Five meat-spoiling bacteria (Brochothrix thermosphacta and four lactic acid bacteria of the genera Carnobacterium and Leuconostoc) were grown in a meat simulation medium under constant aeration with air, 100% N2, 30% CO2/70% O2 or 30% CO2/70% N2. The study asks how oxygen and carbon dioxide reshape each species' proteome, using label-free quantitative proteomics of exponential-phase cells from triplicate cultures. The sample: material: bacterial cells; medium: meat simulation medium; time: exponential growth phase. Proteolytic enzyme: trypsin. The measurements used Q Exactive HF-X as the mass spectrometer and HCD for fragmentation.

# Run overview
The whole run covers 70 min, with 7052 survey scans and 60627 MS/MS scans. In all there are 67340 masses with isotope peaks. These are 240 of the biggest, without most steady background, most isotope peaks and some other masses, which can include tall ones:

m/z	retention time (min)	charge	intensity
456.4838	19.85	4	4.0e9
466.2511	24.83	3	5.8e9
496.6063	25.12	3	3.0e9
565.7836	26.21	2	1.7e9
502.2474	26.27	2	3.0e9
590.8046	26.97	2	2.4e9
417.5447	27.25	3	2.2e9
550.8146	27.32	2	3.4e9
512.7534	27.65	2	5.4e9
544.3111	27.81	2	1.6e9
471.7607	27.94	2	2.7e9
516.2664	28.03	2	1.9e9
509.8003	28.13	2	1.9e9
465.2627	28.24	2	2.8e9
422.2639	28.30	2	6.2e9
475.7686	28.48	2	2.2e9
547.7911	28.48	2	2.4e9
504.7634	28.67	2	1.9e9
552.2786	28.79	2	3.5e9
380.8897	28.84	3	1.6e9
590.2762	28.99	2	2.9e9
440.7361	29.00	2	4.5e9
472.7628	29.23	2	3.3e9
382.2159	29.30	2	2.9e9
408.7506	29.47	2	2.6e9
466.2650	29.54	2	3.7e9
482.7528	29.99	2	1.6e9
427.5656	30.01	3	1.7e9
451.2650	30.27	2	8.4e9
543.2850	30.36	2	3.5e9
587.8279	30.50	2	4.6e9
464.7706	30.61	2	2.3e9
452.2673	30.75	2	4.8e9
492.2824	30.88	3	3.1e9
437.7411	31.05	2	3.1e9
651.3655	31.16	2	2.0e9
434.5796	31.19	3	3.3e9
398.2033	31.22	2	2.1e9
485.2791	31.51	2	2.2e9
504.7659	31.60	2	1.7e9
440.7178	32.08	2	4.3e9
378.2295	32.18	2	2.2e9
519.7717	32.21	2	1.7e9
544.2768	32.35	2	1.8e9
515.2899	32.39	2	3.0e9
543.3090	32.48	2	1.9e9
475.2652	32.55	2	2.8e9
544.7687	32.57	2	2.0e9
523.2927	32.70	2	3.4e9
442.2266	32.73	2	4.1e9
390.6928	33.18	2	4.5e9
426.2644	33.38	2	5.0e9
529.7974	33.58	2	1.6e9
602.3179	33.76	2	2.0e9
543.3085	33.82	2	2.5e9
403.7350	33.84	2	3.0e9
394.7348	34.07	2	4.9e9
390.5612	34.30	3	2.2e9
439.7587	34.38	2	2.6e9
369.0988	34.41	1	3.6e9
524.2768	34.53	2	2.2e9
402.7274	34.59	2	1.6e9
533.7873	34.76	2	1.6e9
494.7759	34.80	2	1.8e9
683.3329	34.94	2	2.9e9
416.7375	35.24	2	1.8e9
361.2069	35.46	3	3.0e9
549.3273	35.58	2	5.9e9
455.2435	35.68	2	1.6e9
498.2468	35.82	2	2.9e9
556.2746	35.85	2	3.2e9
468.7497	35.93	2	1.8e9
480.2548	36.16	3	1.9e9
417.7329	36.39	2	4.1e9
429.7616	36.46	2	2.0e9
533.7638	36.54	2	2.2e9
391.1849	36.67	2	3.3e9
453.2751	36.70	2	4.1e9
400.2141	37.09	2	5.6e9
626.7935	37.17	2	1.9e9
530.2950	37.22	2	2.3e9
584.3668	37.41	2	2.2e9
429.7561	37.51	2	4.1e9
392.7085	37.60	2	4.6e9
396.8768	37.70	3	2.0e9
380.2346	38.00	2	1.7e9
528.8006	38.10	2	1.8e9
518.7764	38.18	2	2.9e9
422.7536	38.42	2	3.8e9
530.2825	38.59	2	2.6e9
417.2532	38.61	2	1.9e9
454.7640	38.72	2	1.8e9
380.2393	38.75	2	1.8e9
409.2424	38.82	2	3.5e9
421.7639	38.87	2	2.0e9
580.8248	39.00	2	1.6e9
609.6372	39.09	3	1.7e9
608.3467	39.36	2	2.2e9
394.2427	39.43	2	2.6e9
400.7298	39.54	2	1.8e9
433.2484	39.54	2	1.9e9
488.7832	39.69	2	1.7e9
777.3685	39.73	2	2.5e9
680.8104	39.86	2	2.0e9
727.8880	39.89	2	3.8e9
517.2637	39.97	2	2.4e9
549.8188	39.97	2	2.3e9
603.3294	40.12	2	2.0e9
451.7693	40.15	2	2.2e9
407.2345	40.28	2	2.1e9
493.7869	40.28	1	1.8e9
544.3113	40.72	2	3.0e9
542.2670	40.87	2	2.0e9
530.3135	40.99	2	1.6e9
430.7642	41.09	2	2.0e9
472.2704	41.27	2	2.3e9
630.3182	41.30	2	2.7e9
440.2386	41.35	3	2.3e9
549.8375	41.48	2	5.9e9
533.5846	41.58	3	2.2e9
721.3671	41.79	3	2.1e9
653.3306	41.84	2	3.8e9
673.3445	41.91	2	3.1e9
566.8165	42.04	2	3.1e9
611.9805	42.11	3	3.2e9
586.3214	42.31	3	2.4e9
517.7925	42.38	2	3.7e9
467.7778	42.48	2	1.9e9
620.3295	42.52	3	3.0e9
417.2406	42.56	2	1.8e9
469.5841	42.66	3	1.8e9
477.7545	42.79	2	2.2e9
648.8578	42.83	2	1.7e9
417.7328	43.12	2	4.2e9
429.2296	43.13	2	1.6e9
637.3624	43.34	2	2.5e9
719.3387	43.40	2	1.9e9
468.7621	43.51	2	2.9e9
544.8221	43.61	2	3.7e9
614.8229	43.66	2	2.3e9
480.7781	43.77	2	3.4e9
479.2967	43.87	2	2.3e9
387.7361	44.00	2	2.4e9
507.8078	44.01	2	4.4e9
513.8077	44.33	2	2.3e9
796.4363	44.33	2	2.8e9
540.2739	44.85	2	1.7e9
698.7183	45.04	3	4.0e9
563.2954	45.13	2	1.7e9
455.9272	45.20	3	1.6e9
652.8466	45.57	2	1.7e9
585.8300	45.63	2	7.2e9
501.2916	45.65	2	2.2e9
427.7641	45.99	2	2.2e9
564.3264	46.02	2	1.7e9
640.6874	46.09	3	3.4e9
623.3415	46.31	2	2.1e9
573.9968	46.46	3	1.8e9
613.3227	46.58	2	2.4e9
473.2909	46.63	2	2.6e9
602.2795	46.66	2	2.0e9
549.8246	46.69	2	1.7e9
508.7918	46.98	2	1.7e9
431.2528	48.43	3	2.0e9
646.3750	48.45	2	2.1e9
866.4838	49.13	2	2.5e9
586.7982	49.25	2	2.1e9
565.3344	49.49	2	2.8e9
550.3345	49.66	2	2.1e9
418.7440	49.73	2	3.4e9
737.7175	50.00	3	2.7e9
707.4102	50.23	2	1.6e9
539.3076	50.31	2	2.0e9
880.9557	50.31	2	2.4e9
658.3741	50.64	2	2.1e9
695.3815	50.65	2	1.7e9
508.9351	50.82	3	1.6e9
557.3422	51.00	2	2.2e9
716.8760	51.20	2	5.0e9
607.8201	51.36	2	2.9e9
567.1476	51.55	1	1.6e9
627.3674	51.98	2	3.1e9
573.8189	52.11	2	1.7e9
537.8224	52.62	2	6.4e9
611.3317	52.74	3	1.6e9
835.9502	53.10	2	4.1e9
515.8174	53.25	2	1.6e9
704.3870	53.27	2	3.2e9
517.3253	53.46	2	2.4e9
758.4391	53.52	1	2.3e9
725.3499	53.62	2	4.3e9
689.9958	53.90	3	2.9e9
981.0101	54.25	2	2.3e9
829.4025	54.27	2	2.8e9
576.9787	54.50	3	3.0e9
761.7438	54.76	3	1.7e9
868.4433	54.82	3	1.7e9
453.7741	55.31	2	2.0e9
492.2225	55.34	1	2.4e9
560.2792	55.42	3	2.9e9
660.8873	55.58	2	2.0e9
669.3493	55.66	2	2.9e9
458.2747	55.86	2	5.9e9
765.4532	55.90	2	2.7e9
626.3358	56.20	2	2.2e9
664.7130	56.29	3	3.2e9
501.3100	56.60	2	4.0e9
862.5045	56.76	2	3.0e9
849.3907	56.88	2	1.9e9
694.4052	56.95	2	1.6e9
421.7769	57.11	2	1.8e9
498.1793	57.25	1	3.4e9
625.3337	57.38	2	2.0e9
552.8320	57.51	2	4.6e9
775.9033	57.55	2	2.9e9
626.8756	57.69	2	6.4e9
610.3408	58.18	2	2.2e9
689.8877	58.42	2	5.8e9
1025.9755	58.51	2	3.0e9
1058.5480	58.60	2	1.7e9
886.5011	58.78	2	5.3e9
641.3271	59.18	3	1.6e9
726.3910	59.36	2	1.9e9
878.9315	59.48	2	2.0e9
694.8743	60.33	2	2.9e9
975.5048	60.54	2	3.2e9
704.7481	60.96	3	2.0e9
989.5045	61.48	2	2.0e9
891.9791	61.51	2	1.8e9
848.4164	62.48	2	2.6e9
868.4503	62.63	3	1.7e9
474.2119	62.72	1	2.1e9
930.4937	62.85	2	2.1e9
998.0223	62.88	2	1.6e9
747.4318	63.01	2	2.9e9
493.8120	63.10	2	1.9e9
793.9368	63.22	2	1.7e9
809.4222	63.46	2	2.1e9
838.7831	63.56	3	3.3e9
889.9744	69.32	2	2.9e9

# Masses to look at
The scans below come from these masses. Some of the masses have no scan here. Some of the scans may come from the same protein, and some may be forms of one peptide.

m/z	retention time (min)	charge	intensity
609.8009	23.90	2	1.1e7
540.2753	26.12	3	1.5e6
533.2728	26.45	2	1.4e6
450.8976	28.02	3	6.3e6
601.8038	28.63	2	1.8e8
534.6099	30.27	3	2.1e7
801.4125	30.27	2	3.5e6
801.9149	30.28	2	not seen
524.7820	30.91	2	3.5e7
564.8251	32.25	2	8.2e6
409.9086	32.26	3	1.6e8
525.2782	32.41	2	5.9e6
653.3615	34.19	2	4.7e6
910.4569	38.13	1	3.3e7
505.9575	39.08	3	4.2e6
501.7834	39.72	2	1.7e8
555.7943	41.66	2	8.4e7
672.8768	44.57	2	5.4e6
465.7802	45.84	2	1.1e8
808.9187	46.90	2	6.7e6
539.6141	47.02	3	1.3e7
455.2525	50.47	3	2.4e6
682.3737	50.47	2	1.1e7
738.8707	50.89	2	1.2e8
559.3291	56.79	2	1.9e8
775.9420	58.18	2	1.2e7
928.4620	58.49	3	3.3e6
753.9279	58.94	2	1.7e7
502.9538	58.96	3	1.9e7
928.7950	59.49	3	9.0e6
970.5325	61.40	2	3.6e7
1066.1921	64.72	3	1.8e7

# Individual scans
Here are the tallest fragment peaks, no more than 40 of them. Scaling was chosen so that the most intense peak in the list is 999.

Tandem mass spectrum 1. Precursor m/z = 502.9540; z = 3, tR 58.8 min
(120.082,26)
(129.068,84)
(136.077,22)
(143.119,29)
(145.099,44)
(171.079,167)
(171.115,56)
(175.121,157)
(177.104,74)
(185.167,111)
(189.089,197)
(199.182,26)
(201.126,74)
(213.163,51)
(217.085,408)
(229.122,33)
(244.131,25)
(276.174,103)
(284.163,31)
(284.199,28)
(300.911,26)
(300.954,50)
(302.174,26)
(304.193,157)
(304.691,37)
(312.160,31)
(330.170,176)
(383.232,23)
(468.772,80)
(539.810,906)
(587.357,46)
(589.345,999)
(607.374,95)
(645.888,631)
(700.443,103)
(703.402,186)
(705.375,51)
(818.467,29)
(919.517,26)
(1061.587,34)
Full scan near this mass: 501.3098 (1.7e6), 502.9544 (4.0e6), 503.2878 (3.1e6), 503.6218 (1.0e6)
Proposed peptide: TDIVAATLDYLRR, very strong, 99%
Protein: Aspartate--tRNA ligase (aspS, A0AB35G123)
Fragment annotation: imm Y 136.077, int. VA-CO 143.119, int. VA 171.115, y1 175.121, int. IV-CO 185.167, a2 189.089, int. DI-CO 201.126, int. IV 213.163, b2 217.085, int. DI 229.122, int. AAT 244.131, int. IVA 284.199, a3 302.174, y4++ 304.193, b3-H2O 312.160, b3 330.170, y7++ 468.772, y9++ 539.810, y10++ 589.345, y4 607.374, y11++ 645.888, y12++ 703.402, y5-NH3 705.375, y6-NH3 818.467, y7-NH3 919.517, y9-NH3 1061.587

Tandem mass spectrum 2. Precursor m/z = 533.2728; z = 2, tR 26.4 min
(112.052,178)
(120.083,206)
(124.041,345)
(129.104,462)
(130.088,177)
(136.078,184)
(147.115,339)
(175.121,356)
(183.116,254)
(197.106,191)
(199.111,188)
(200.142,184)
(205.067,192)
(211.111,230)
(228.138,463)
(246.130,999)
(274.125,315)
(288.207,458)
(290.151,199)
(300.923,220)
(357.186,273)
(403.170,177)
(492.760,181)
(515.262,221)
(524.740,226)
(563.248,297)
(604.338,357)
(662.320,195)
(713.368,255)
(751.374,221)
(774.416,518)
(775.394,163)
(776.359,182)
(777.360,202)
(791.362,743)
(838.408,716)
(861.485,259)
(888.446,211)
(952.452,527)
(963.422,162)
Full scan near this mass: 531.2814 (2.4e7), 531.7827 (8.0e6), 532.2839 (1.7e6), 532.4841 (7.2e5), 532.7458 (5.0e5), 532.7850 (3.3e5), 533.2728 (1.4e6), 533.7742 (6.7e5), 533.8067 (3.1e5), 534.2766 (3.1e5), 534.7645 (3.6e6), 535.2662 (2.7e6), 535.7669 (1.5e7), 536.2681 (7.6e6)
Proposed peptide: INSM[Oxidation]SIQEK, very strong, 99%
Protein: Aspartate--tRNA ligase (aspS, A0AB35G123)
Fragment annotation: y1-H2O 129.104, y1-NH3 130.088, y1 147.115, a2 200.142, b2-NH3 211.111, b2 228.138, y5 604.338, b6 662.320, y6 751.374, y7 838.408, y8 952.452

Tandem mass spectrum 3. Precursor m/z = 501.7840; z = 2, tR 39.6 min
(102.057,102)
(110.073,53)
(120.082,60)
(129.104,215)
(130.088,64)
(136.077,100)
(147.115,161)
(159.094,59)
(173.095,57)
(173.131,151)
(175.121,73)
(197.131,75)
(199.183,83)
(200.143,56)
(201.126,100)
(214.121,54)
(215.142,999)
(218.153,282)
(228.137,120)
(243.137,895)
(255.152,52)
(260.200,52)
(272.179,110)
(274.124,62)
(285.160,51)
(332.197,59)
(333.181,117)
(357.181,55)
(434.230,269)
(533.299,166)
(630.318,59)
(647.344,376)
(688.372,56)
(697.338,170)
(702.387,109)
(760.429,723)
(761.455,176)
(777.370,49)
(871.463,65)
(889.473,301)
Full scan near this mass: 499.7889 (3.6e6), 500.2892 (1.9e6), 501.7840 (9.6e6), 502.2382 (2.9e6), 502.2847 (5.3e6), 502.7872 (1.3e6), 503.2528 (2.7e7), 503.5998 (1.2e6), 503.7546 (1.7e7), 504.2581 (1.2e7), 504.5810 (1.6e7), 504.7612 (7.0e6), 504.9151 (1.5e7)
Proposed peptide: IEINVTDAK, very strong, 99%
Protein: Aspartate--tRNA ligase (aspS, A0AB35G123)
Fragment annotation: imm E 102.057, y1-H2O 129.104, y1-NH3 130.088, y1 147.115, y2-H2O 200.143, y2-NH3 201.126, int. NV 214.121, a2 215.142, y2 218.153, int. IN 228.137, b2 243.137, y3 333.181, int. EIN 357.181, y4 434.230, y5 533.299, y6-NH3 630.318, y6 647.344, y7 760.429, y8-H2O 871.463, y8 889.473

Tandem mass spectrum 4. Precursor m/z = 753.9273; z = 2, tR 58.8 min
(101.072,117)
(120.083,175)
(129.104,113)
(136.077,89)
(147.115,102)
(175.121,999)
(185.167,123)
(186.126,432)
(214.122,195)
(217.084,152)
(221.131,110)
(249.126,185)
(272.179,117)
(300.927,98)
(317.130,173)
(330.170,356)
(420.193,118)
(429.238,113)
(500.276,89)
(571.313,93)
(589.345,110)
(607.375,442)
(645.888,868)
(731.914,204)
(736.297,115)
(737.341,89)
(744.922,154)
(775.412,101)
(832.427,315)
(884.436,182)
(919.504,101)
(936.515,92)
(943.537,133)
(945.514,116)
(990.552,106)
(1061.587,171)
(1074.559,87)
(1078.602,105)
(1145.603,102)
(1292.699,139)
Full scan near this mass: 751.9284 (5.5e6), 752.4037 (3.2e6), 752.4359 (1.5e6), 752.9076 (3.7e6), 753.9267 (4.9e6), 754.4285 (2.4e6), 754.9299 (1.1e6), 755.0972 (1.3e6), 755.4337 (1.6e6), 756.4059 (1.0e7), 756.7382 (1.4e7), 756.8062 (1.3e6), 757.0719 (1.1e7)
The same neutral mass as scan 1, in a different charge state and at about the same time. Recurring here: scan 1's b2, b3, y1, y4, y10++ and y11++.
Proposed peptide: TDIVAATLDYLRR, very strong, 99%
Protein: Aspartate--tRNA ligase (aspS, A0AB35G123)
Fragment annotation: imm Y 136.077, y1 175.121, b2 217.084, b3 330.170, b4 429.238, b5 500.276, b6 571.313, y10++ 589.345, y4 607.375, y11++ 645.888, precursor-H2O++ 744.922, y7-NH3 919.504, y8-NH3 990.552, y9-NH3 1061.587, y9 1078.602

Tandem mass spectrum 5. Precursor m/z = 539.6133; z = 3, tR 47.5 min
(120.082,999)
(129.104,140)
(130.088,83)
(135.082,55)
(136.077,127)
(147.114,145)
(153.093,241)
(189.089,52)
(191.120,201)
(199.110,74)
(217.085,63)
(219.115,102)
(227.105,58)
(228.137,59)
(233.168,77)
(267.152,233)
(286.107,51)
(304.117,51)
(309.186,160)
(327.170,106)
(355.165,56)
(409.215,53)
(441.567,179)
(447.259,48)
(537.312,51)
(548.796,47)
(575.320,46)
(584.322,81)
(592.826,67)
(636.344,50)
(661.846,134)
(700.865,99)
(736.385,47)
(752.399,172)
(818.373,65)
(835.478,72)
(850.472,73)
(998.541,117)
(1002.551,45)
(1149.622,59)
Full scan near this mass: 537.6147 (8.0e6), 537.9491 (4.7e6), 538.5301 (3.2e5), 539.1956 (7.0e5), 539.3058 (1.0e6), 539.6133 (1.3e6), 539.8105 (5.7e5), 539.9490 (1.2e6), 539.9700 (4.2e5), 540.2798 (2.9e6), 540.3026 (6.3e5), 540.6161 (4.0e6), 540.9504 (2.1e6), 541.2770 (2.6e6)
Proposed peptide: FFPEGNDLIHATGAK, strong, 90%
Protein: Aspartate--tRNA ligase (aspS, A0AB35G123)
Fragment annotation: imm F 120.082, y1-H2O 129.104, y1-NH3 130.088, y1 147.114, a2 267.152, y13+++ 441.567, y5 447.259, y11++ 548.796, y6 584.322, y13++ 661.846
Probably co-isolated: FASESVYNAIKFDK (3+), giving b2 219.115, y3 409.215, y4 537.312, y7 835.478, y8 998.541

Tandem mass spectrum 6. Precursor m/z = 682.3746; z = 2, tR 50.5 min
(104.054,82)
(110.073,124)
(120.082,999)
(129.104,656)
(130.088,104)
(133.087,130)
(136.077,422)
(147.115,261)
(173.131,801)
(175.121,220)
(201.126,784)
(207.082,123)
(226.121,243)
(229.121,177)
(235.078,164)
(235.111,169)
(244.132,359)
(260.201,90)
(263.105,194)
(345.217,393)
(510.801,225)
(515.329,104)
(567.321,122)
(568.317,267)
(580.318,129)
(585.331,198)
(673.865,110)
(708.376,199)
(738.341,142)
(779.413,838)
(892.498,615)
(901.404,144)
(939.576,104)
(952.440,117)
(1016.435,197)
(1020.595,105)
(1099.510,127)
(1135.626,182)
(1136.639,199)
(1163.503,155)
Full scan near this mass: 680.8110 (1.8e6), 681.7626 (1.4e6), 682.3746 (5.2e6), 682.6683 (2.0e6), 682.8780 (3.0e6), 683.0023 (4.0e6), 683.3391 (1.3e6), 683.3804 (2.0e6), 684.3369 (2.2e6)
Proposed peptide: DIDKLAQYIER, very strong, 99%
Protein: Aspartate--tRNA ligase (aspS, A0AB35G123)
Fragment annotation: imm Y 136.077, y1 175.121, a2 201.126, b2 229.121, int. DK 244.132, y8++ 510.801, b5-H2O 567.321, y9++ 568.317, y4 580.318, b5 585.331, precursor-NH3++ 673.865, y5 708.376, y6 779.413, y7 892.498, y8 1020.595, y9 1135.626, y9 M+1 1136.639
Probably co-isolated: SLFDYTM[Oxidation]DDIK (2+), giving y1 147.115, y2 260.201, y6 738.341, y7 901.404, y8 1016.435, y9 1163.503

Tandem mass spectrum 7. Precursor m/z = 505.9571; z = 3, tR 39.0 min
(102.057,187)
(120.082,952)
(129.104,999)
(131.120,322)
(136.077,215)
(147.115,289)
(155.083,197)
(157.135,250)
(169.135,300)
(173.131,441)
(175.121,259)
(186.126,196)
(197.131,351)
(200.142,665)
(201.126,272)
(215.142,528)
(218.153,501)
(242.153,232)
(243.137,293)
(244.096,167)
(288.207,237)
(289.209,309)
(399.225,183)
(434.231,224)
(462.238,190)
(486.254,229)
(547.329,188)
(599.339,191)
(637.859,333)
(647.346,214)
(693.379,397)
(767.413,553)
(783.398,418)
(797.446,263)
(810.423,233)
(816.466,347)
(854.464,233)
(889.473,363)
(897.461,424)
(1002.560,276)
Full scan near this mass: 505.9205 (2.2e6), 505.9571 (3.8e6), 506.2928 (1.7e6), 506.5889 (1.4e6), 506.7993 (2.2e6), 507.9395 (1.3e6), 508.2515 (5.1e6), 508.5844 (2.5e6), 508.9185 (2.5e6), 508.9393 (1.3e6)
Compared with scan 3, this peptide measures about 513.30 Da heavier. The peaks in common include scan 3's y1, y2, y4, y6 and y8.
Proposed peptide: IQSGKIEINVTDAK, very strong, 99%
Protein: Aspartate--tRNA ligase (aspS, A0AB35G123)
Fragment annotation: imm E 102.057, y1-H2O 129.104, y1 147.115, y2-H2O 200.142, y2-NH3 201.126, y2 218.153, b2 242.153, y4 434.231, y12++ 637.859, y6 647.346, y13-NH3++ 693.379, y8 889.473, y9 1002.560

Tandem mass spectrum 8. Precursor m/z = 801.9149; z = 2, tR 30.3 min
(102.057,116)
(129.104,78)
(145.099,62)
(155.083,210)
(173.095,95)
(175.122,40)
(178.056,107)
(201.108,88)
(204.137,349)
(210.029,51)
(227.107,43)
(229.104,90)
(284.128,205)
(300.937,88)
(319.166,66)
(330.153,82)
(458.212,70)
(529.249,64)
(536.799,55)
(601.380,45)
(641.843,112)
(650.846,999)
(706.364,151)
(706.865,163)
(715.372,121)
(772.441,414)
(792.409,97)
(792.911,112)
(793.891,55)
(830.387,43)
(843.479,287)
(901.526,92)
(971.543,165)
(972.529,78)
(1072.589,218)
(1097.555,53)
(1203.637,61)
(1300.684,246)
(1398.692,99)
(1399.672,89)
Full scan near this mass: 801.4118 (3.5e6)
Proposed peptide: ATEPMTQAPTRVDGK isolated at M+1, very strong, 99%
Protein: Aspartate--tRNA ligase (aspS, A0AB35G123)
Fragment annotation: imm E 102.057, y1-H2O 129.104, a2 145.099, b2-H2O 155.083, b2 173.095, int. PM-CO 201.108, y2 204.137, int. EP 227.107, int. PM 229.104, b3-H2O 284.128, y3 319.166, int. PMT 330.153, int. PMTQ 458.212, int. PMTQA 529.249, y10++ 536.799, y12-H2O++ 641.843, y12++ 650.846, y13-H2O++ 706.364, y13-NH3++ 706.865, y13++ 715.372, y7 772.441, precursor-H2O++ 792.409, precursor-H2O++ M+1 792.911, b8 830.387, y8 843.479, y9 971.543, y10 1072.589, y11 1203.637, y12 1300.684, b13 1398.692

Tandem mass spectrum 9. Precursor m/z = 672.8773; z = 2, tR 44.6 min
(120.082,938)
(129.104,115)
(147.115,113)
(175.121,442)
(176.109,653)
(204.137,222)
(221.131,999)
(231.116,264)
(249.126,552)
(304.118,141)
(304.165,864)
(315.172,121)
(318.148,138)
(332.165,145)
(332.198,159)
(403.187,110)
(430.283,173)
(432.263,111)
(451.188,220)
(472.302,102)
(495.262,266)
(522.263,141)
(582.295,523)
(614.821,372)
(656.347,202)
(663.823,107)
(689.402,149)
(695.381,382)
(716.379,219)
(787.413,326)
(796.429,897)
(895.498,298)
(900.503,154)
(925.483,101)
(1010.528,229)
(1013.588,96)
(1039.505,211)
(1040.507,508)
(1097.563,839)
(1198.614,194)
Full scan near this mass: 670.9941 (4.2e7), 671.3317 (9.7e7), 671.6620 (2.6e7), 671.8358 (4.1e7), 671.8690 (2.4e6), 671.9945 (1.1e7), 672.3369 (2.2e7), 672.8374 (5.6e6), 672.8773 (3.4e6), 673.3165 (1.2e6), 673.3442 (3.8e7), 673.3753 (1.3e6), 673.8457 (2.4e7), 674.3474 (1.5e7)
Proposed peptide: LAM[Oxidation]LLAGQENIR, strong, 90%
Protein: Aspartate--tRNA ligase (aspS, A0AB35G123)
Fragment annotation: y1 175.121, b3 332.165, y6 716.379, y7 787.413, y8 900.503, b9-H2O 925.483, y9 1013.588
Probably co-isolated: FTSDVTLSYQGK (2+), giving y1 147.115, y2 204.137, b2 249.126, y3 332.198, b4 451.188, y4 495.262, y5 582.295, y6 695.381, y7 796.429, y8 895.498, y9 1010.528, y10 1097.563, y11 1198.614

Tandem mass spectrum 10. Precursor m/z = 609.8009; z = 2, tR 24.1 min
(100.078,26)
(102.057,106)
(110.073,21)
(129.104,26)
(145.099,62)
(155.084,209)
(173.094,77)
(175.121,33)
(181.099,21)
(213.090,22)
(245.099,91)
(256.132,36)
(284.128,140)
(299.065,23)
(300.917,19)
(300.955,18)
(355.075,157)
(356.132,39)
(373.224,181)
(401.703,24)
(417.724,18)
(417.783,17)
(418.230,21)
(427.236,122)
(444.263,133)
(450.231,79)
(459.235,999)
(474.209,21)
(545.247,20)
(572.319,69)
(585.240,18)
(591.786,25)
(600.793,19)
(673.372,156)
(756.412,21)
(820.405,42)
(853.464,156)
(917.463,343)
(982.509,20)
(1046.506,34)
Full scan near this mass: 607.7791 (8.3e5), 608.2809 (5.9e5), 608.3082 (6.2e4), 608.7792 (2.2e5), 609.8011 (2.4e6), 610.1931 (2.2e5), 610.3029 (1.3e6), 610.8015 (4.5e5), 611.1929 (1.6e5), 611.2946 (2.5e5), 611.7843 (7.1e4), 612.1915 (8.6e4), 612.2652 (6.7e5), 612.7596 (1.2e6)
Proposed peptide: ATEPM[Oxidation]TQAPTR, very strong, 99%
Protein: Aspartate--tRNA ligase (aspS, A0AB35G123)
Fragment annotation: imm E 102.057, a2 145.099, b2-H2O 155.084, b2 173.094, y1 175.121, int. PM[Oxidation] 245.099, b3-H2O 284.128, y3 373.224, y7-H2O++ 401.703, y4-NH3 427.236, y4 444.263, y8-H2O++ 450.231, y8++ 459.235, int. PM[Oxidation]TQ 474.209, int. PM[Oxidation]TQA 545.247, y5 572.319, precursor-H2O++ 600.793, y6 673.372, y7-CH4SO 756.412, y7 820.405, y8-CH4SO 853.464, y8 917.463, y9-CH4SO 982.509, y9 1046.506

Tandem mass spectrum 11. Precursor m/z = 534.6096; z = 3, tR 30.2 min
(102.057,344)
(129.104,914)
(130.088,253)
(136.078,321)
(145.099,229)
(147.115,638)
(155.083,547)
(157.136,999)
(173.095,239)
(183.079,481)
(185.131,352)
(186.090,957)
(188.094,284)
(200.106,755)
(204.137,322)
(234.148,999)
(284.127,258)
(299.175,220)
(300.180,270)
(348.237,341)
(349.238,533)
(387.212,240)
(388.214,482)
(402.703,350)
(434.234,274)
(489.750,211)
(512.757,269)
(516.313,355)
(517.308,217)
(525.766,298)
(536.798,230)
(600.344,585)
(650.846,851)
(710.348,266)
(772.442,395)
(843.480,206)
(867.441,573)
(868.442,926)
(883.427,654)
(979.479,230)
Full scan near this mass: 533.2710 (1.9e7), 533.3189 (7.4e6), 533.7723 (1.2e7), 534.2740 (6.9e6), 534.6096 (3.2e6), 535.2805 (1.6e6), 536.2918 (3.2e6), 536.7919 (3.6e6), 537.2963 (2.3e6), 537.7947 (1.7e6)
Proposed peptide: ATEPMTQAPTRVDGK, very strong, 99%
Protein: Aspartate--tRNA ligase (aspS, A0AB35G123)
Fragment annotation: imm E 102.057, y1-H2O 129.104, y1-NH3 130.088, a2 145.099, y1 147.115, b2-H2O 155.083, b2 173.095, y2 204.137, b3-H2O 284.127, y12+++ 434.234, y10++ 536.798, y12++ 650.846, y7 772.442, y8 843.480

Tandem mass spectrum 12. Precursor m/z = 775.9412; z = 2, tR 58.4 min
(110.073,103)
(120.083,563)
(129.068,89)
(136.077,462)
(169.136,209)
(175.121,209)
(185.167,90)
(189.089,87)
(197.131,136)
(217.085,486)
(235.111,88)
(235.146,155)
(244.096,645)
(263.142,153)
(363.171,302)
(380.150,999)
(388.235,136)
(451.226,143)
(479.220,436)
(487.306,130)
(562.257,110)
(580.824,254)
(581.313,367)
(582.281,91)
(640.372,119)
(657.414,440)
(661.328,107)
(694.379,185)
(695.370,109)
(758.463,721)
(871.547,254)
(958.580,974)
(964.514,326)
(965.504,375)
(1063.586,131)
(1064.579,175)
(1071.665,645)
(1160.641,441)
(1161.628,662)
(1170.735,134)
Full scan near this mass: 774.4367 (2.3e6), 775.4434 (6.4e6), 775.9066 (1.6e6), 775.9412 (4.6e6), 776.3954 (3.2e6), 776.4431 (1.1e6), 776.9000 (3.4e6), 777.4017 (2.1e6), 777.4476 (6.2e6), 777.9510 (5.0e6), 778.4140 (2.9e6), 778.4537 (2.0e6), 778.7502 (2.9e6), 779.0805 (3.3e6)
Proposed peptide: SEYVISITGLVVNR isolated at M+1, very strong, 99%
Protein: Aspartate--tRNA ligase (aspS, A0AB35G123)
Fragment annotation: imm Y 136.077, y1 175.121, a2 189.089, b2 217.085, int. YV-CO 235.146, int. YV 263.142, b3 380.150, y3 388.235, a4 451.226, b4 479.220, y4 487.306, y6 657.414, b6-H2O 661.328, y7 758.463, y8 871.547, y9 958.580, b10 1063.586, y10 1071.665, y11 1170.735

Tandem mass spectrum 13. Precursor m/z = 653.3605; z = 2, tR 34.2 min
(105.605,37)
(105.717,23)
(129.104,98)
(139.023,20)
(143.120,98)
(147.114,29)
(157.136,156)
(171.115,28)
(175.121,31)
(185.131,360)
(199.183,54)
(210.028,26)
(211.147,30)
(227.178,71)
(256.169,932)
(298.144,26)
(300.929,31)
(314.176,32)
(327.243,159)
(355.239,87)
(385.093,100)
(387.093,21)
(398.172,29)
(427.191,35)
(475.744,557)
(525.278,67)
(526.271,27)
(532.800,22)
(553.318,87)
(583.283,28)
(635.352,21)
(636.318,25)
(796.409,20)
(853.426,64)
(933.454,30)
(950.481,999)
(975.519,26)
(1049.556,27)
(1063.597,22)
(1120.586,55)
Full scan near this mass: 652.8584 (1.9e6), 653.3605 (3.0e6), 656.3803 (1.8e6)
Proposed peptide: AIAVPGGADKYSR isolated at M+1, very strong, 99%
Protein: Aspartate--tRNA ligase (aspS, A0AB35G123)
Fragment annotation: int. AV-CO 143.120, a2 157.136, int. AV 171.115, y1 175.121, b2 185.131, b3 256.169, a4 327.243, b4 355.239, int. PGGAD 398.172, y9++ 475.744, y10++ 525.278, int. PGGADK 526.271, y4 553.318, y7 796.409, y8 853.426, y9-NH3 933.454, y9 950.481, y10 1049.556, y11 1120.586

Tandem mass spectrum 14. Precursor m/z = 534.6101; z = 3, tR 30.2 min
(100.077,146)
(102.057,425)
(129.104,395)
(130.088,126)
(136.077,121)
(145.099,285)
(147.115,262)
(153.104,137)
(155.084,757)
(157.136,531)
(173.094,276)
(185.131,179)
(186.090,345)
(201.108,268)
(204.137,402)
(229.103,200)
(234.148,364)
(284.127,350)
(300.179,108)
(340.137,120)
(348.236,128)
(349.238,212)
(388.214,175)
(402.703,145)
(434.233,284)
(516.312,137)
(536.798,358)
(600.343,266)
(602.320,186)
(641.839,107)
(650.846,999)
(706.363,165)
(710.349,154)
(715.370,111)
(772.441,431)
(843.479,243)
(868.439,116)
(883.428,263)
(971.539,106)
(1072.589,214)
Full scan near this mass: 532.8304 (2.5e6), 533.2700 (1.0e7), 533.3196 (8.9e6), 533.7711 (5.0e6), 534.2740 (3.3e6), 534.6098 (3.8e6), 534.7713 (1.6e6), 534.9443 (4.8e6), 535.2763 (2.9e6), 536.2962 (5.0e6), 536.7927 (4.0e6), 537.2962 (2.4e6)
Same precursor as scan 11 and at about the same time. Shared peaks include scan 11's b2, y1, y2, y7, y8, y10++, y12++ and y12+++.
Proposed peptide: ATEPMTQAPTRVDGK, very strong, 99%
Protein: Aspartate--tRNA ligase (aspS, A0AB35G123)
Fragment annotation: imm E 102.057, y1-H2O 129.104, y1-NH3 130.088, a2 145.099, y1 147.115, b2-H2O 155.084, b2 173.094, y4-NH3++ 201.108, y2 204.137, int. PM 229.103, b3-H2O 284.127, y12+++ 434.233, y10++ 536.798, y11++ 602.320, y12-H2O++ 641.839, y12++ 650.846, y13-H2O++ 706.363, y13++ 715.370, y7 772.441, y8 843.479, y9 971.539, y10 1072.589

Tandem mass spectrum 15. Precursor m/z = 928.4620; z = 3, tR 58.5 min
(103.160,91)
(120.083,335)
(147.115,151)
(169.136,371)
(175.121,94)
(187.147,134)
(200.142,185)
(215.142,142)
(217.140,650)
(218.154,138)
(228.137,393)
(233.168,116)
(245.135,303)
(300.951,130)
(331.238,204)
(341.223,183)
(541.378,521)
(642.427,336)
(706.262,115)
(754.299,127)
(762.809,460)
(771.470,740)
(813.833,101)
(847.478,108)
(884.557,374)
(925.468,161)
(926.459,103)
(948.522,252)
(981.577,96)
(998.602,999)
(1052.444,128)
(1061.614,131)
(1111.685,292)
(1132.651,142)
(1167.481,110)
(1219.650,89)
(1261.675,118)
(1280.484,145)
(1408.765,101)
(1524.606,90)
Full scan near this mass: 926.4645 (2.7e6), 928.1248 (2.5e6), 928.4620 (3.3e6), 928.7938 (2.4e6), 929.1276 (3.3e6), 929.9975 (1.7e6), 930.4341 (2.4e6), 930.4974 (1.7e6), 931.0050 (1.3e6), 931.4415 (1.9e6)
Proposed peptide: IMSSAM[Oxidation]HFMDQNDFINIETPILAK isolated at M+1, weak, 50%; alternatively IMSSAMHFM[Oxidation]DQNDFINIETPILAK isolated at M+1, weak, 45%
These differ only in where the modification sits.
Protein: Aspartate--tRNA ligase (aspS, A0AB35G123)
Fragment annotation (best match): imm F 120.083, y1 147.115, y2-H2O 200.142, a2 217.140, y2 218.154, int. IN 228.137, b2 245.135, y3 331.238, int. INI 341.223, y5 541.378, y6 642.427, b13-NH3++ 754.299, b13++ 762.809, y7 771.470, y8 884.557, y9-NH3 981.577, y9 998.602, b9 1052.444, y10 1111.685, b10 1167.481, b13 1524.606

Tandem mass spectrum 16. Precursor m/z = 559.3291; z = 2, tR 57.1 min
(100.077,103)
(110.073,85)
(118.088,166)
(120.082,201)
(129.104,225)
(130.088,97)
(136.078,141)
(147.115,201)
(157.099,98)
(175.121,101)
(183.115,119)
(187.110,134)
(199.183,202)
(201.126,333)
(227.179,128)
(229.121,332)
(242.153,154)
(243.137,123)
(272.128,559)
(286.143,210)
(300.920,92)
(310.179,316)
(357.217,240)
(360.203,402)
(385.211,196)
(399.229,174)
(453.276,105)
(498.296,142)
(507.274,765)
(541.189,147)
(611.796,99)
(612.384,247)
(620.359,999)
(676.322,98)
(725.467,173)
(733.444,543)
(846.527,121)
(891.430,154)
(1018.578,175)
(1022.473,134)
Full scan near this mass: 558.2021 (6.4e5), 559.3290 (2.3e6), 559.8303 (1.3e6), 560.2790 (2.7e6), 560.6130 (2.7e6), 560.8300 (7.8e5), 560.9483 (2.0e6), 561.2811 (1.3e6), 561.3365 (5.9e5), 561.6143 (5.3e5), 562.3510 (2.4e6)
Proposed peptide: VGDLLLFGAGR, very strong, 99%
Protein: Aspartate--tRNA ligase (aspS, A0AB35G123)
Fragment annotation: imm F 120.082, a2 129.104, b2 157.099, y1 175.121, int. LL-CO 199.183, int. DL-CO 201.126, int. LL 227.179, int. DL 229.121, b3 272.128, int. GDL 286.143, a4 357.217, y4 360.203, b4 385.211, int. GDLL 399.229, b5 498.296, y5 507.274, y6 620.359, y7 733.444, y8 846.527, y10 1018.578

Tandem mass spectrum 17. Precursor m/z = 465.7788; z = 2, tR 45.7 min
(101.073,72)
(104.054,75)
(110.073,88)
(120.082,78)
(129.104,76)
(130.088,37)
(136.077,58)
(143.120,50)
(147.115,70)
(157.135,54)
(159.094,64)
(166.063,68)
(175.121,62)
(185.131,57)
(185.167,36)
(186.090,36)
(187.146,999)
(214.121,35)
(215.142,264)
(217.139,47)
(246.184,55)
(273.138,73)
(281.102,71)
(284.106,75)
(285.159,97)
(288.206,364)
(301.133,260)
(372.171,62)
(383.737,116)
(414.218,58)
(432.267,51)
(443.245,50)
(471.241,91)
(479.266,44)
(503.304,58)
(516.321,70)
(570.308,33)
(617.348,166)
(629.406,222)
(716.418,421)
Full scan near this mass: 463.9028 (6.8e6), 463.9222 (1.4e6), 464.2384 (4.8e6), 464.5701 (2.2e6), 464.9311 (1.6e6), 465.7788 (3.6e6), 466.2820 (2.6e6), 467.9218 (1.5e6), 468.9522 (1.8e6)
Proposed peptide: TLVNAWVK, very strong, 99%
Protein: Aspartate--tRNA ligase (aspS, A0AB35G123)
Fragment annotation: y1-H2O 129.104, y1-NH3 130.088, y1 147.115, imm W 159.094, int. NA 186.090, a2 187.146, int. VN 214.121, b2 215.142, y2 246.184, int. VNA 285.159, int. NAW 372.171, y3 432.267, int. VNAW 471.241, y4 503.304, y5 617.348, y6 716.418

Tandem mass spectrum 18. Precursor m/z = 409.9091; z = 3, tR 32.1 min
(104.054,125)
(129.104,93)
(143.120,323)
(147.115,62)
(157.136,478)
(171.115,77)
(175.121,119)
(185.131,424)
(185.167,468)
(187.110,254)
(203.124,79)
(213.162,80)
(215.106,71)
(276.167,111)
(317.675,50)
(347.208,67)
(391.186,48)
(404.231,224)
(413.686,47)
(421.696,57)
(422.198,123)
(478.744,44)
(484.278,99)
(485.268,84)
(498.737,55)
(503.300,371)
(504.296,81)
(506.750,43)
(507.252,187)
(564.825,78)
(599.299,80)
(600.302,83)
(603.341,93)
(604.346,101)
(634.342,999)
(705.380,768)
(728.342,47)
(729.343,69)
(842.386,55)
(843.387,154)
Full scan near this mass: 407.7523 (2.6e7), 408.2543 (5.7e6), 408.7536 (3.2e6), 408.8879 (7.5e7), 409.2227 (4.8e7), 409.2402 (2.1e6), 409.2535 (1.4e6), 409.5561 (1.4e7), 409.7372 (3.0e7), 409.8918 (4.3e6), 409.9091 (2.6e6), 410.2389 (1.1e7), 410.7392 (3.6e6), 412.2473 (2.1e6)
Proposed peptide: VTDEGLKGPIAK, weak, 60%; alternatively something else, weak, 40%
Protein: Aspartate--tRNA ligase (aspS, A0AB35G123), if the peptide is right
Fragment annotation: y1 147.115, precursor-NH3+++ 404.231, y11++ 564.825

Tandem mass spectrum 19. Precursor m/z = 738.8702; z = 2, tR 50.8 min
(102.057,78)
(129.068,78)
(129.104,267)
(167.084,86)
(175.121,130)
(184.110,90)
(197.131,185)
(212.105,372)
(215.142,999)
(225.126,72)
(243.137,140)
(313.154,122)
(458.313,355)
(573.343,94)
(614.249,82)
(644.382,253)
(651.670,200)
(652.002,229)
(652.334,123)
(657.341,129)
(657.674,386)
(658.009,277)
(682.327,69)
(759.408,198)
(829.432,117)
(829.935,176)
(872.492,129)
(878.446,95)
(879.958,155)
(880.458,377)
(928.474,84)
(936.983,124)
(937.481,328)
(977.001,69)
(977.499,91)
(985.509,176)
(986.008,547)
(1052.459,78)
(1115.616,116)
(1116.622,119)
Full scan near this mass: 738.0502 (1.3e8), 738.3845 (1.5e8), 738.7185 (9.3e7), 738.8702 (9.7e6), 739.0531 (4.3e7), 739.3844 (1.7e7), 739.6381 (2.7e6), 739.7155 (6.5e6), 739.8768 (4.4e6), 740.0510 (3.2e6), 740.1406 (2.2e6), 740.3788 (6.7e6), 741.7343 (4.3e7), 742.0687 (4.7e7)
Proposed peptide: IPTLTWQESMDR, moderate, 80%; alternatively ITPLTWQESMDR, very weak, 10%
These differ by one swap of neighbours.
Protein: Aspartate--tRNA ligase (aspS, A0AB35G123), if the peptide is right
Fragment annotation (best match): imm E 102.057, y1 175.121, y11++ 682.327, y8 1052.459

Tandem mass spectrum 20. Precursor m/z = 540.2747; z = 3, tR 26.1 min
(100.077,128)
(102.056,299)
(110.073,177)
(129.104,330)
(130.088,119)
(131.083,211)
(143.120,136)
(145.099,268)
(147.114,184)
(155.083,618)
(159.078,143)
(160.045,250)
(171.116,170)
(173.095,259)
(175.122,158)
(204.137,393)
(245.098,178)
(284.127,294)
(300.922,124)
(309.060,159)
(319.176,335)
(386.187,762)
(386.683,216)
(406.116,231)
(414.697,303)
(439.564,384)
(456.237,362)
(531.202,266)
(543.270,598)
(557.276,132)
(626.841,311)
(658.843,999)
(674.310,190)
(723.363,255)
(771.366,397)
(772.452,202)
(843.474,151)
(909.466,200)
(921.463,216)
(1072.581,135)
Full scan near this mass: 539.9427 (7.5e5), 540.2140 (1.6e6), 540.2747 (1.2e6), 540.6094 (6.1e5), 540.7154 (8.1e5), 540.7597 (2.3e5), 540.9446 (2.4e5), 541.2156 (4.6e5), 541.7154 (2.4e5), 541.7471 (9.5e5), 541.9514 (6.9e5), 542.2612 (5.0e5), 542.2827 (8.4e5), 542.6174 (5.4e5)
Proposed peptide: ATEPM[Oxidation]TQAPTRVDGK isolated at M+1, strong, 90%
Protein: Aspartate--tRNA ligase (aspS, A0AB35G123)
Fragment annotation: imm E 102.056, y1-H2O 129.104, y1-NH3 130.088, a2 145.099, y1 147.114, b2-H2O 155.083, b2 173.095, y2 204.137, b3-H2O 284.127, y12+++ 439.564, y12-CH4SO++ 626.841, y12++ 658.843, y13++ 723.363, y7 772.452, y8 843.474, y10 1072.581

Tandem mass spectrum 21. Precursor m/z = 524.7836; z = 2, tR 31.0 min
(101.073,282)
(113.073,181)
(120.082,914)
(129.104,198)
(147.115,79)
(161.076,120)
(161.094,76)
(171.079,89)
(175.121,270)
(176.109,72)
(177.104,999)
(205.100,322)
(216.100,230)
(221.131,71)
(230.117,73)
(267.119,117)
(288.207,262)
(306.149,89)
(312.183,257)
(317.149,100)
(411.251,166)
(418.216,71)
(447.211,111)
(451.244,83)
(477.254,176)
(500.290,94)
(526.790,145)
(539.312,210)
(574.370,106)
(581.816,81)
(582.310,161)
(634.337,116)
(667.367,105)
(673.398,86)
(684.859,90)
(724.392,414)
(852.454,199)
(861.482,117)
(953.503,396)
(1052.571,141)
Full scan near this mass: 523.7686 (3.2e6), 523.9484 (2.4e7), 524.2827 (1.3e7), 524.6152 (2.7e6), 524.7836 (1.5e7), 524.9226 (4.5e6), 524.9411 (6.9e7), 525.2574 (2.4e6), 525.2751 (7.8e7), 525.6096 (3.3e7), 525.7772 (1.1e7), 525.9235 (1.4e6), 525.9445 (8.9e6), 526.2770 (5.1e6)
Proposed peptide: FGTDKPDLR, very strong, 99%
Protein: Aspartate--tRNA ligase (aspS, A0AB35G123)
Fragment annotation: imm F 120.082, y1 175.121, a2 177.104, b2 205.100, y2 288.207, b3 306.149, y8++ 451.244, y4 500.290

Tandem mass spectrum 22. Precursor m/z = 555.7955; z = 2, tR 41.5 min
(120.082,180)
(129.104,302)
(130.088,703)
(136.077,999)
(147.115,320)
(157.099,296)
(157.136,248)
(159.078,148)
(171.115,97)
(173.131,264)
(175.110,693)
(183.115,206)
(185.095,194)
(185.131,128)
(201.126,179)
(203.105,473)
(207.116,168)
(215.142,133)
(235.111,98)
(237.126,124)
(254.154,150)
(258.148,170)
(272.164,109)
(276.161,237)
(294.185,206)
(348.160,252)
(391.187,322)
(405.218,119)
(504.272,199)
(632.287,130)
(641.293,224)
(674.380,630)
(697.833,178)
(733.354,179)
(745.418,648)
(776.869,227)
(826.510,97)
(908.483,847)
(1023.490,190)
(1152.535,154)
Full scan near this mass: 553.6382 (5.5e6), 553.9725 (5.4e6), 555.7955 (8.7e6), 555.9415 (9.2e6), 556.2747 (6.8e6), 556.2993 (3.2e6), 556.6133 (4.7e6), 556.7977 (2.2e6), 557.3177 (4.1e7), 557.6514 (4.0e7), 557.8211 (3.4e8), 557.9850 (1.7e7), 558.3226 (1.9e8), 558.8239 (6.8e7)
Proposed peptide: TTYAGLIDEK, very strong, 99%
Protein: Aspartate--tRNA ligase (aspS, A0AB35G123)
Fragment annotation: y1-H2O 129.104, y1-NH3 130.088, imm Y 136.077, y1 147.115, int. GL 171.115, a2 175.110, b2-H2O 185.095, b2 203.105, int. YA-CO 207.116, int. YA 235.111, y2-H2O 258.148, y2 276.161, b3-H2O 348.160, y3 391.187, int. YAGL 405.218, y4 504.272, y6 674.380, y7 745.418, y8 908.483

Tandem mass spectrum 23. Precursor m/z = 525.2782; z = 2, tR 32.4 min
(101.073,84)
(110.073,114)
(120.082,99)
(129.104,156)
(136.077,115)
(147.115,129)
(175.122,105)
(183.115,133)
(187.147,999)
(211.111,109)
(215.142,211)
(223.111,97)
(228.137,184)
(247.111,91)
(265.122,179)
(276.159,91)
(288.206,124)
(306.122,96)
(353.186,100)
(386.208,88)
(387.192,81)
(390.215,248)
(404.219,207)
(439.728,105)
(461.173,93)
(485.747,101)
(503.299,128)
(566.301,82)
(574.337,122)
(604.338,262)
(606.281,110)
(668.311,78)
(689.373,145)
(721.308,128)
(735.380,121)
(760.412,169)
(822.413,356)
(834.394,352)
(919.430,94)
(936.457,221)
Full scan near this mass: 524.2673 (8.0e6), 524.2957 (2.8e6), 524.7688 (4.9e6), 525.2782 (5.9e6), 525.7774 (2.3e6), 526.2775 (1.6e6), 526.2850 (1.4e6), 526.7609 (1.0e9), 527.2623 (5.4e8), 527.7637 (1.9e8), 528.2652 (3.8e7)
Against scan 2, this peptide measures about 15.99 Da lighter. Shared peaks include that scan's b2, y1 and y5. Shifted by that mass: that scan's y6 to 735.380, y7 to 822.413, y8 to 936.457.
Proposed peptide: INSMSIQEK, strong, 90%
Protein: Aspartate--tRNA ligase (aspS, A0AB35G123)
Fragment annotation: imm Q 101.073, y1-H2O 129.104, y1 147.115, b2-NH3 211.111, b2 228.137, y2 276.159, y3-H2O 386.208, y3-NH3 387.192, y3 404.219, y5 604.338, y6 735.380, y7 822.413, y8-NH3 919.430, y8 936.457

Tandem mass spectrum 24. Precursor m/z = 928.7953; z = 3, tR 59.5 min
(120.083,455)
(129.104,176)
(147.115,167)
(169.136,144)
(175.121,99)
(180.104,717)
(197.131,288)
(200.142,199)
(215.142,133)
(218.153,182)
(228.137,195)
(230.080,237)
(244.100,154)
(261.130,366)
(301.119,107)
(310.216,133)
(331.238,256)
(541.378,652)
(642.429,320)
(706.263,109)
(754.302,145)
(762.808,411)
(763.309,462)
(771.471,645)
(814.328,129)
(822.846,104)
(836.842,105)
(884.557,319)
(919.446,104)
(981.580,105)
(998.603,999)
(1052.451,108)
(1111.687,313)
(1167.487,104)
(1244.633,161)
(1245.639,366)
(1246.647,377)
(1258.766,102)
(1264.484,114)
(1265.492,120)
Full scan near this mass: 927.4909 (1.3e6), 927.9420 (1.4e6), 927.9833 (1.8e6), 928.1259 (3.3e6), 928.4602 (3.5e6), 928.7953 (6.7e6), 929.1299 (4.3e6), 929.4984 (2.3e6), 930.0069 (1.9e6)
Proposed peptide: IM[Oxidation]SSAMHFMDQNDFINIETPILAK isolated at M+2, strong, 95%
Protein: Aspartate--tRNA ligase (aspS, A0AB35G123)
Fragment annotation: imm F 120.083, y1-H2O 129.104, y1 147.115, b2-CH4SO 197.131, y2-H2O 200.142, y2 218.153, int. IN 228.137, int. ND 230.080, b2 261.130, y3 331.238, y5 541.378, y6 642.429, b13-NH3++ 754.302, b13++ 762.808, b13++ M+1 763.309, y7 771.471, y8 884.557, y9-NH3 981.580, y9 998.603, b9 1052.451, y10 1111.687, b10 1167.487, y11 1258.766

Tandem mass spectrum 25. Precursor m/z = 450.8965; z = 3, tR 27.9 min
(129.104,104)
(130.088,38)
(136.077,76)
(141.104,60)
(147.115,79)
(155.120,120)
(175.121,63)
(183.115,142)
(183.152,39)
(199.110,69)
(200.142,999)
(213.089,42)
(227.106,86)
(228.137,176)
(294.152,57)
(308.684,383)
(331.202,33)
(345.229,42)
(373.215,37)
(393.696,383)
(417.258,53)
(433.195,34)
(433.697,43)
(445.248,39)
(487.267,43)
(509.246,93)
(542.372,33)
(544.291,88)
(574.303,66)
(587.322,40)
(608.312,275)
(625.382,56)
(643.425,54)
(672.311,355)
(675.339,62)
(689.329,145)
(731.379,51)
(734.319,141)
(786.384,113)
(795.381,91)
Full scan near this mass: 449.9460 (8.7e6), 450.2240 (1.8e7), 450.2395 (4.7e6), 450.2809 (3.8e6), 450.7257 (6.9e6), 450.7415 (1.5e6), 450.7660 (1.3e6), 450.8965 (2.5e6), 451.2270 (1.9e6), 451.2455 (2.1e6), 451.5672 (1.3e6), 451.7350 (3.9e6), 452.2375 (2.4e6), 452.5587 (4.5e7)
Proposed peptide: AFRDEDLRGDR isolated at M+1, very weak, 35%; alternatively something else, moderate, 65%
Protein: Aspartate--tRNA ligase (aspS, A0AB35G123), if the peptide is right
Fragment annotation: y1 175.121, y5++ 308.684, y6 731.379, b6 734.319

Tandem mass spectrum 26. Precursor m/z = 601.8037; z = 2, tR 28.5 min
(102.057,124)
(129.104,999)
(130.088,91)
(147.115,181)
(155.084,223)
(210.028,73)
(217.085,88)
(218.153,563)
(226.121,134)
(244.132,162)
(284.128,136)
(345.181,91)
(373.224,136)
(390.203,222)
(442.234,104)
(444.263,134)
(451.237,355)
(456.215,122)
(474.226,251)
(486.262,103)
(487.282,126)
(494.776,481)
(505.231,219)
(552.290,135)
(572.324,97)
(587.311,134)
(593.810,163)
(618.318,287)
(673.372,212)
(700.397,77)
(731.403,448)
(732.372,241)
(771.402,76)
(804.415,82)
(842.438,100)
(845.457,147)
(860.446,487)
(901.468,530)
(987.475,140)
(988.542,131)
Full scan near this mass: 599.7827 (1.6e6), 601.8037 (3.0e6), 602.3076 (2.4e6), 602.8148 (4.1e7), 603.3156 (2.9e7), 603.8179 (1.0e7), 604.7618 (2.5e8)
Against scan 10, this peptide measures about 15.99 Da lighter. Shared peaks include scan 10's y3, y4, y5 and y6. Moved by the same mass, divided by the ion's charge: scan 10's y7 to 804.415, y8 to 901.468, y8++ to 451.237.
Proposed peptide: ATEPMTQAPTR, very strong, 99%
Protein: Aspartate--tRNA ligase (aspS, A0AB35G123)
Fragment annotation: imm E 102.057, b2-H2O 155.084, b3-H2O 284.128, y3 373.224, y8-H2O++ 442.234, y4 444.263, y8++ 451.237, y5 572.324, y6 673.372, y7 804.415, y8 901.468

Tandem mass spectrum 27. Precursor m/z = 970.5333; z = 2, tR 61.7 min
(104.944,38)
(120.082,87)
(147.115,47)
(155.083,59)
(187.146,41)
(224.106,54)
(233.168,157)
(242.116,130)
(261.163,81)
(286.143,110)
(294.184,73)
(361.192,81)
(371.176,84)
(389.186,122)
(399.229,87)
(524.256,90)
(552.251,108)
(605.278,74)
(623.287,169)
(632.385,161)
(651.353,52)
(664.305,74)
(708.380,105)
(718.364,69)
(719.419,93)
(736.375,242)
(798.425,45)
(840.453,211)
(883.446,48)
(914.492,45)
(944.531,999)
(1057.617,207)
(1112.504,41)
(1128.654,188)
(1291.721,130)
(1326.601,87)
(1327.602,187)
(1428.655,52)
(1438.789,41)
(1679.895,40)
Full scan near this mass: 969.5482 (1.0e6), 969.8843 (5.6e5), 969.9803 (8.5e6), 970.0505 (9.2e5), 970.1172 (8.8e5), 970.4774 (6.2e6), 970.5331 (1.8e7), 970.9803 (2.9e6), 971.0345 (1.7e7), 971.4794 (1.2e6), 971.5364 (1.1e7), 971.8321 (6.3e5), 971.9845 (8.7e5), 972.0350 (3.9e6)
Proposed peptide: IFPGSFYALPQSPQLFK, very strong, 99%
Protein: Aspartate--tRNA ligase (aspS, A0AB35G123)
Fragment annotation: imm F 120.082, y1 147.115, int. PG 155.083, int. PGS-H2O 224.106, a2 233.168, int. PGS 242.116, b2 261.163, y2 294.184, int. FPGS 389.186, int. PGSFY 552.251, int. PGSFYA 623.287, y5 632.385, int. PQSPQL 651.353, y6 719.419, y15++ 840.453, b8 883.446, y8 944.531, y9 1057.617, y10 1128.654, y11 1291.721, y12 1438.789, y15 1679.895

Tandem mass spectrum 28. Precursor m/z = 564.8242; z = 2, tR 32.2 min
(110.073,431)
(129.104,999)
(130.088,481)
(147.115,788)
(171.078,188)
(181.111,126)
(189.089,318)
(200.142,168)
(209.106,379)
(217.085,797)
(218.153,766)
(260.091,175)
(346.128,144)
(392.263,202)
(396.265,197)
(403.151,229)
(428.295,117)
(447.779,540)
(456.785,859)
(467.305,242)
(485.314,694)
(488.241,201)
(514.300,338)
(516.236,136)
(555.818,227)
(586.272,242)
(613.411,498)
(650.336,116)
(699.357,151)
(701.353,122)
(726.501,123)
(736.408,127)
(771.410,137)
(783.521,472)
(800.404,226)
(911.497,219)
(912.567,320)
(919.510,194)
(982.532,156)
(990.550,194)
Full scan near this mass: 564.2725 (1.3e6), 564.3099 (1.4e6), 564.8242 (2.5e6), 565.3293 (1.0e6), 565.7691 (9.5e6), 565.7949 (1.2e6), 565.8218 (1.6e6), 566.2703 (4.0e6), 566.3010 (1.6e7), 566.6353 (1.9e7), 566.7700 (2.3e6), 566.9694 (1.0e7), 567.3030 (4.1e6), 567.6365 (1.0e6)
Proposed peptide: TDEGLKGPIAK, very strong, 99%
Protein: Aspartate--tRNA ligase (aspS, A0AB35G123)
Fragment annotation: y1-H2O 129.104, y1-NH3 130.088, y1 147.115, a2 189.089, y2-H2O 200.142, b2 217.085, y2 218.153, b3 346.128, y8++ 392.263, int. LKGP 396.265, b4 403.151, y4 428.295, y9-H2O++ 447.779, y9++ 456.785, y5 485.314, a5 488.241, y10++ 514.300, b5 516.236, precursor-H2O++ 555.818, y6 613.411, b7 701.353, y7 726.501, y8 783.521, b9 911.497, y9 912.567, b10 982.532

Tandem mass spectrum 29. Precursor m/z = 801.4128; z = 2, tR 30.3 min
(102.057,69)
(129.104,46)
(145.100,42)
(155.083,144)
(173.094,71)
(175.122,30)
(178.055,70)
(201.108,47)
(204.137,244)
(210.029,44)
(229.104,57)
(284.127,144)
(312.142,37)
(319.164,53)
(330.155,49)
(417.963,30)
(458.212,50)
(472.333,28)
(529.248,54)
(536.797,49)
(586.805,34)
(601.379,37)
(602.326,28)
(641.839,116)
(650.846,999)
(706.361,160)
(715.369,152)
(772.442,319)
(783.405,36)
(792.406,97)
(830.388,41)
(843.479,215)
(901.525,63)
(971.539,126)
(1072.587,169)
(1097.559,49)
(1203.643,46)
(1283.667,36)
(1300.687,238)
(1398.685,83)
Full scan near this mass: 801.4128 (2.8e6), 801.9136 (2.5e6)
The same neutral mass as scan 14, at another charge and at about the same time. Recurring here: that scan's y2, y7, y8, y9, y10, y10++, y12++ and y13++.
Proposed peptide: ATEPMTQAPTRVDGK, very strong, 99%
Protein: Aspartate--tRNA ligase (aspS, A0AB35G123)
Fragment annotation: imm E 102.057, y1-H2O 129.104, a2 145.100, b2-H2O 155.083, b2 173.094, int. PM-CO 201.108, y2 204.137, int. PM 229.104, b3-H2O 284.127, int. PMT-H2O 312.142, y3 319.164, int. PMT 330.155, int. PMTQ 458.212, int. PMTQA 529.248, y10++ 536.797, y12-H2O++ 641.839, y12++ 650.846, y13-H2O++ 706.361, y13++ 715.369, y7 772.442, precursor-H2O++ 792.406, b8 830.388, y8 843.479, y9 971.539, y10 1072.587, b12 1283.667, y12 1300.687, b13 1398.685

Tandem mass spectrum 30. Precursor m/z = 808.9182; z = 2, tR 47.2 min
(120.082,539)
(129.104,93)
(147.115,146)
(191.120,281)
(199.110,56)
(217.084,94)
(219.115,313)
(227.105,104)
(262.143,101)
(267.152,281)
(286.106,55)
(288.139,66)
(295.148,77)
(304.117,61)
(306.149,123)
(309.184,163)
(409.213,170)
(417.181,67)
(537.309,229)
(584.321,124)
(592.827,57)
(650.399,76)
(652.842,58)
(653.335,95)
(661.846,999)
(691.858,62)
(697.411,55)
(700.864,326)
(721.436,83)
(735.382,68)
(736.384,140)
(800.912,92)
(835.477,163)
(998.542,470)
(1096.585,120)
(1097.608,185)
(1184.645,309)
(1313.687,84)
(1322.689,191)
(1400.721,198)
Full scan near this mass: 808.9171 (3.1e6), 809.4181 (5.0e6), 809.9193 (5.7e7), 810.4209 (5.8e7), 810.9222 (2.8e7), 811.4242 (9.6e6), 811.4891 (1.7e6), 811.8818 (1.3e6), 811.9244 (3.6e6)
The same neutral mass as scan 5, in a different charge state and at about the same time. Shared peaks include that scan's y1, y6 and y13++.
Proposed peptide: FFPEGNDLIHATGAK, strong, 90%
Protein: Aspartate--tRNA ligase (aspS, A0AB35G123)
Fragment annotation: imm F 120.082, y1-H2O 129.104, y1 147.115, a2 267.152, b2 295.148, y6 584.321, y13-H2O++ 652.842, y13-NH3++ 653.335, y13++ 661.846, y7 697.411, y14++ 735.382, y11 1096.585, y13 1322.689

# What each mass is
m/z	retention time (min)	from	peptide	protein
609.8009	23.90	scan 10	ATEPM[Oxidation]TQAPTR	aspS
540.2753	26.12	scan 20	ATEPM[Oxidation]TQAPTRVDGK isolated at M+1	aspS
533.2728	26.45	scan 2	INSM[Oxidation]SIQEK	aspS
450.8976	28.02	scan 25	AFRDEDLRGDR isolated at M+1 (only a guess)	aspS, if the peptide is right
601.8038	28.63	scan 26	ATEPMTQAPTR	aspS
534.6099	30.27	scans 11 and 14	ATEPMTQAPTRVDGK	aspS
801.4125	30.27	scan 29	ATEPMTQAPTRVDGK	aspS
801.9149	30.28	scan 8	ATEPMTQAPTRVDGK isolated at M+1	aspS
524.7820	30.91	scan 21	FGTDKPDLR	aspS
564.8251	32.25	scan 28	TDEGLKGPIAK	aspS
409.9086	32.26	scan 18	VTDEGLKGPIAK (uncertain)	aspS, if the peptide is right
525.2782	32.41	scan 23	INSMSIQEK	aspS
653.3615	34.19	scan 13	AIAVPGGADKYSR isolated at M+1	aspS
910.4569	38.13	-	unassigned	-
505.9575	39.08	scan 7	IQSGKIEINVTDAK	aspS
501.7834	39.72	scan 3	IEINVTDAK	aspS
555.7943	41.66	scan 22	TTYAGLIDEK	aspS
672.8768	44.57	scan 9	LAM[Oxidation]LLAGQENIR	aspS
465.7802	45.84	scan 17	TLVNAWVK	aspS
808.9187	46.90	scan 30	FFPEGNDLIHATGAK	aspS
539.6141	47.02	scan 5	FFPEGNDLIHATGAK	aspS
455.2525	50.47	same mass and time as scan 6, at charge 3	DIDKLAQYIER	aspS
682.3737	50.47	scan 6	DIDKLAQYIER	aspS
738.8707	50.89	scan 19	IPTLTWQESMDR (uncertain)	aspS, if the peptide is right
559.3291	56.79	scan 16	VGDLLLFGAGR	aspS
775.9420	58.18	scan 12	SEYVISITGLVVNR isolated at M+1	aspS
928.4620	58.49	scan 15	IMSSAM[Oxidation]HFMDQNDFINIETPILAK isolated at M+1 (site uncertain)	aspS
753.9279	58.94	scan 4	TDIVAATLDYLRR	aspS
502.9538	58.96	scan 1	TDIVAATLDYLRR	aspS
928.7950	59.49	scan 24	IM[Oxidation]SSAMHFMDQNDFINIETPILAK isolated at M+2	aspS
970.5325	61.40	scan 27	IFPGSFYALPQSPQLFK	aspS
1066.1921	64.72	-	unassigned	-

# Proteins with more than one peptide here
- Scans 1, 2, 3, 4, 5, 6, 7, 8, 9, 10, 11, 12, 13, 14, 15, 16, 17, 20, 21, 22, 23, 24, 26, 27, 28, 29 and 30: 18 peptides of Aspartate--tRNA ligase (aspS, A0AB35G123). These scans cover residues 4-13, 66-79, 88-101, 147-170, 185-201, 249-256, 284-292, 324-336, 338-348, 360-409, 492-500, 540-551 and 562-576 of its 588 residues. Scans 18, 19 and 25 may belong here too.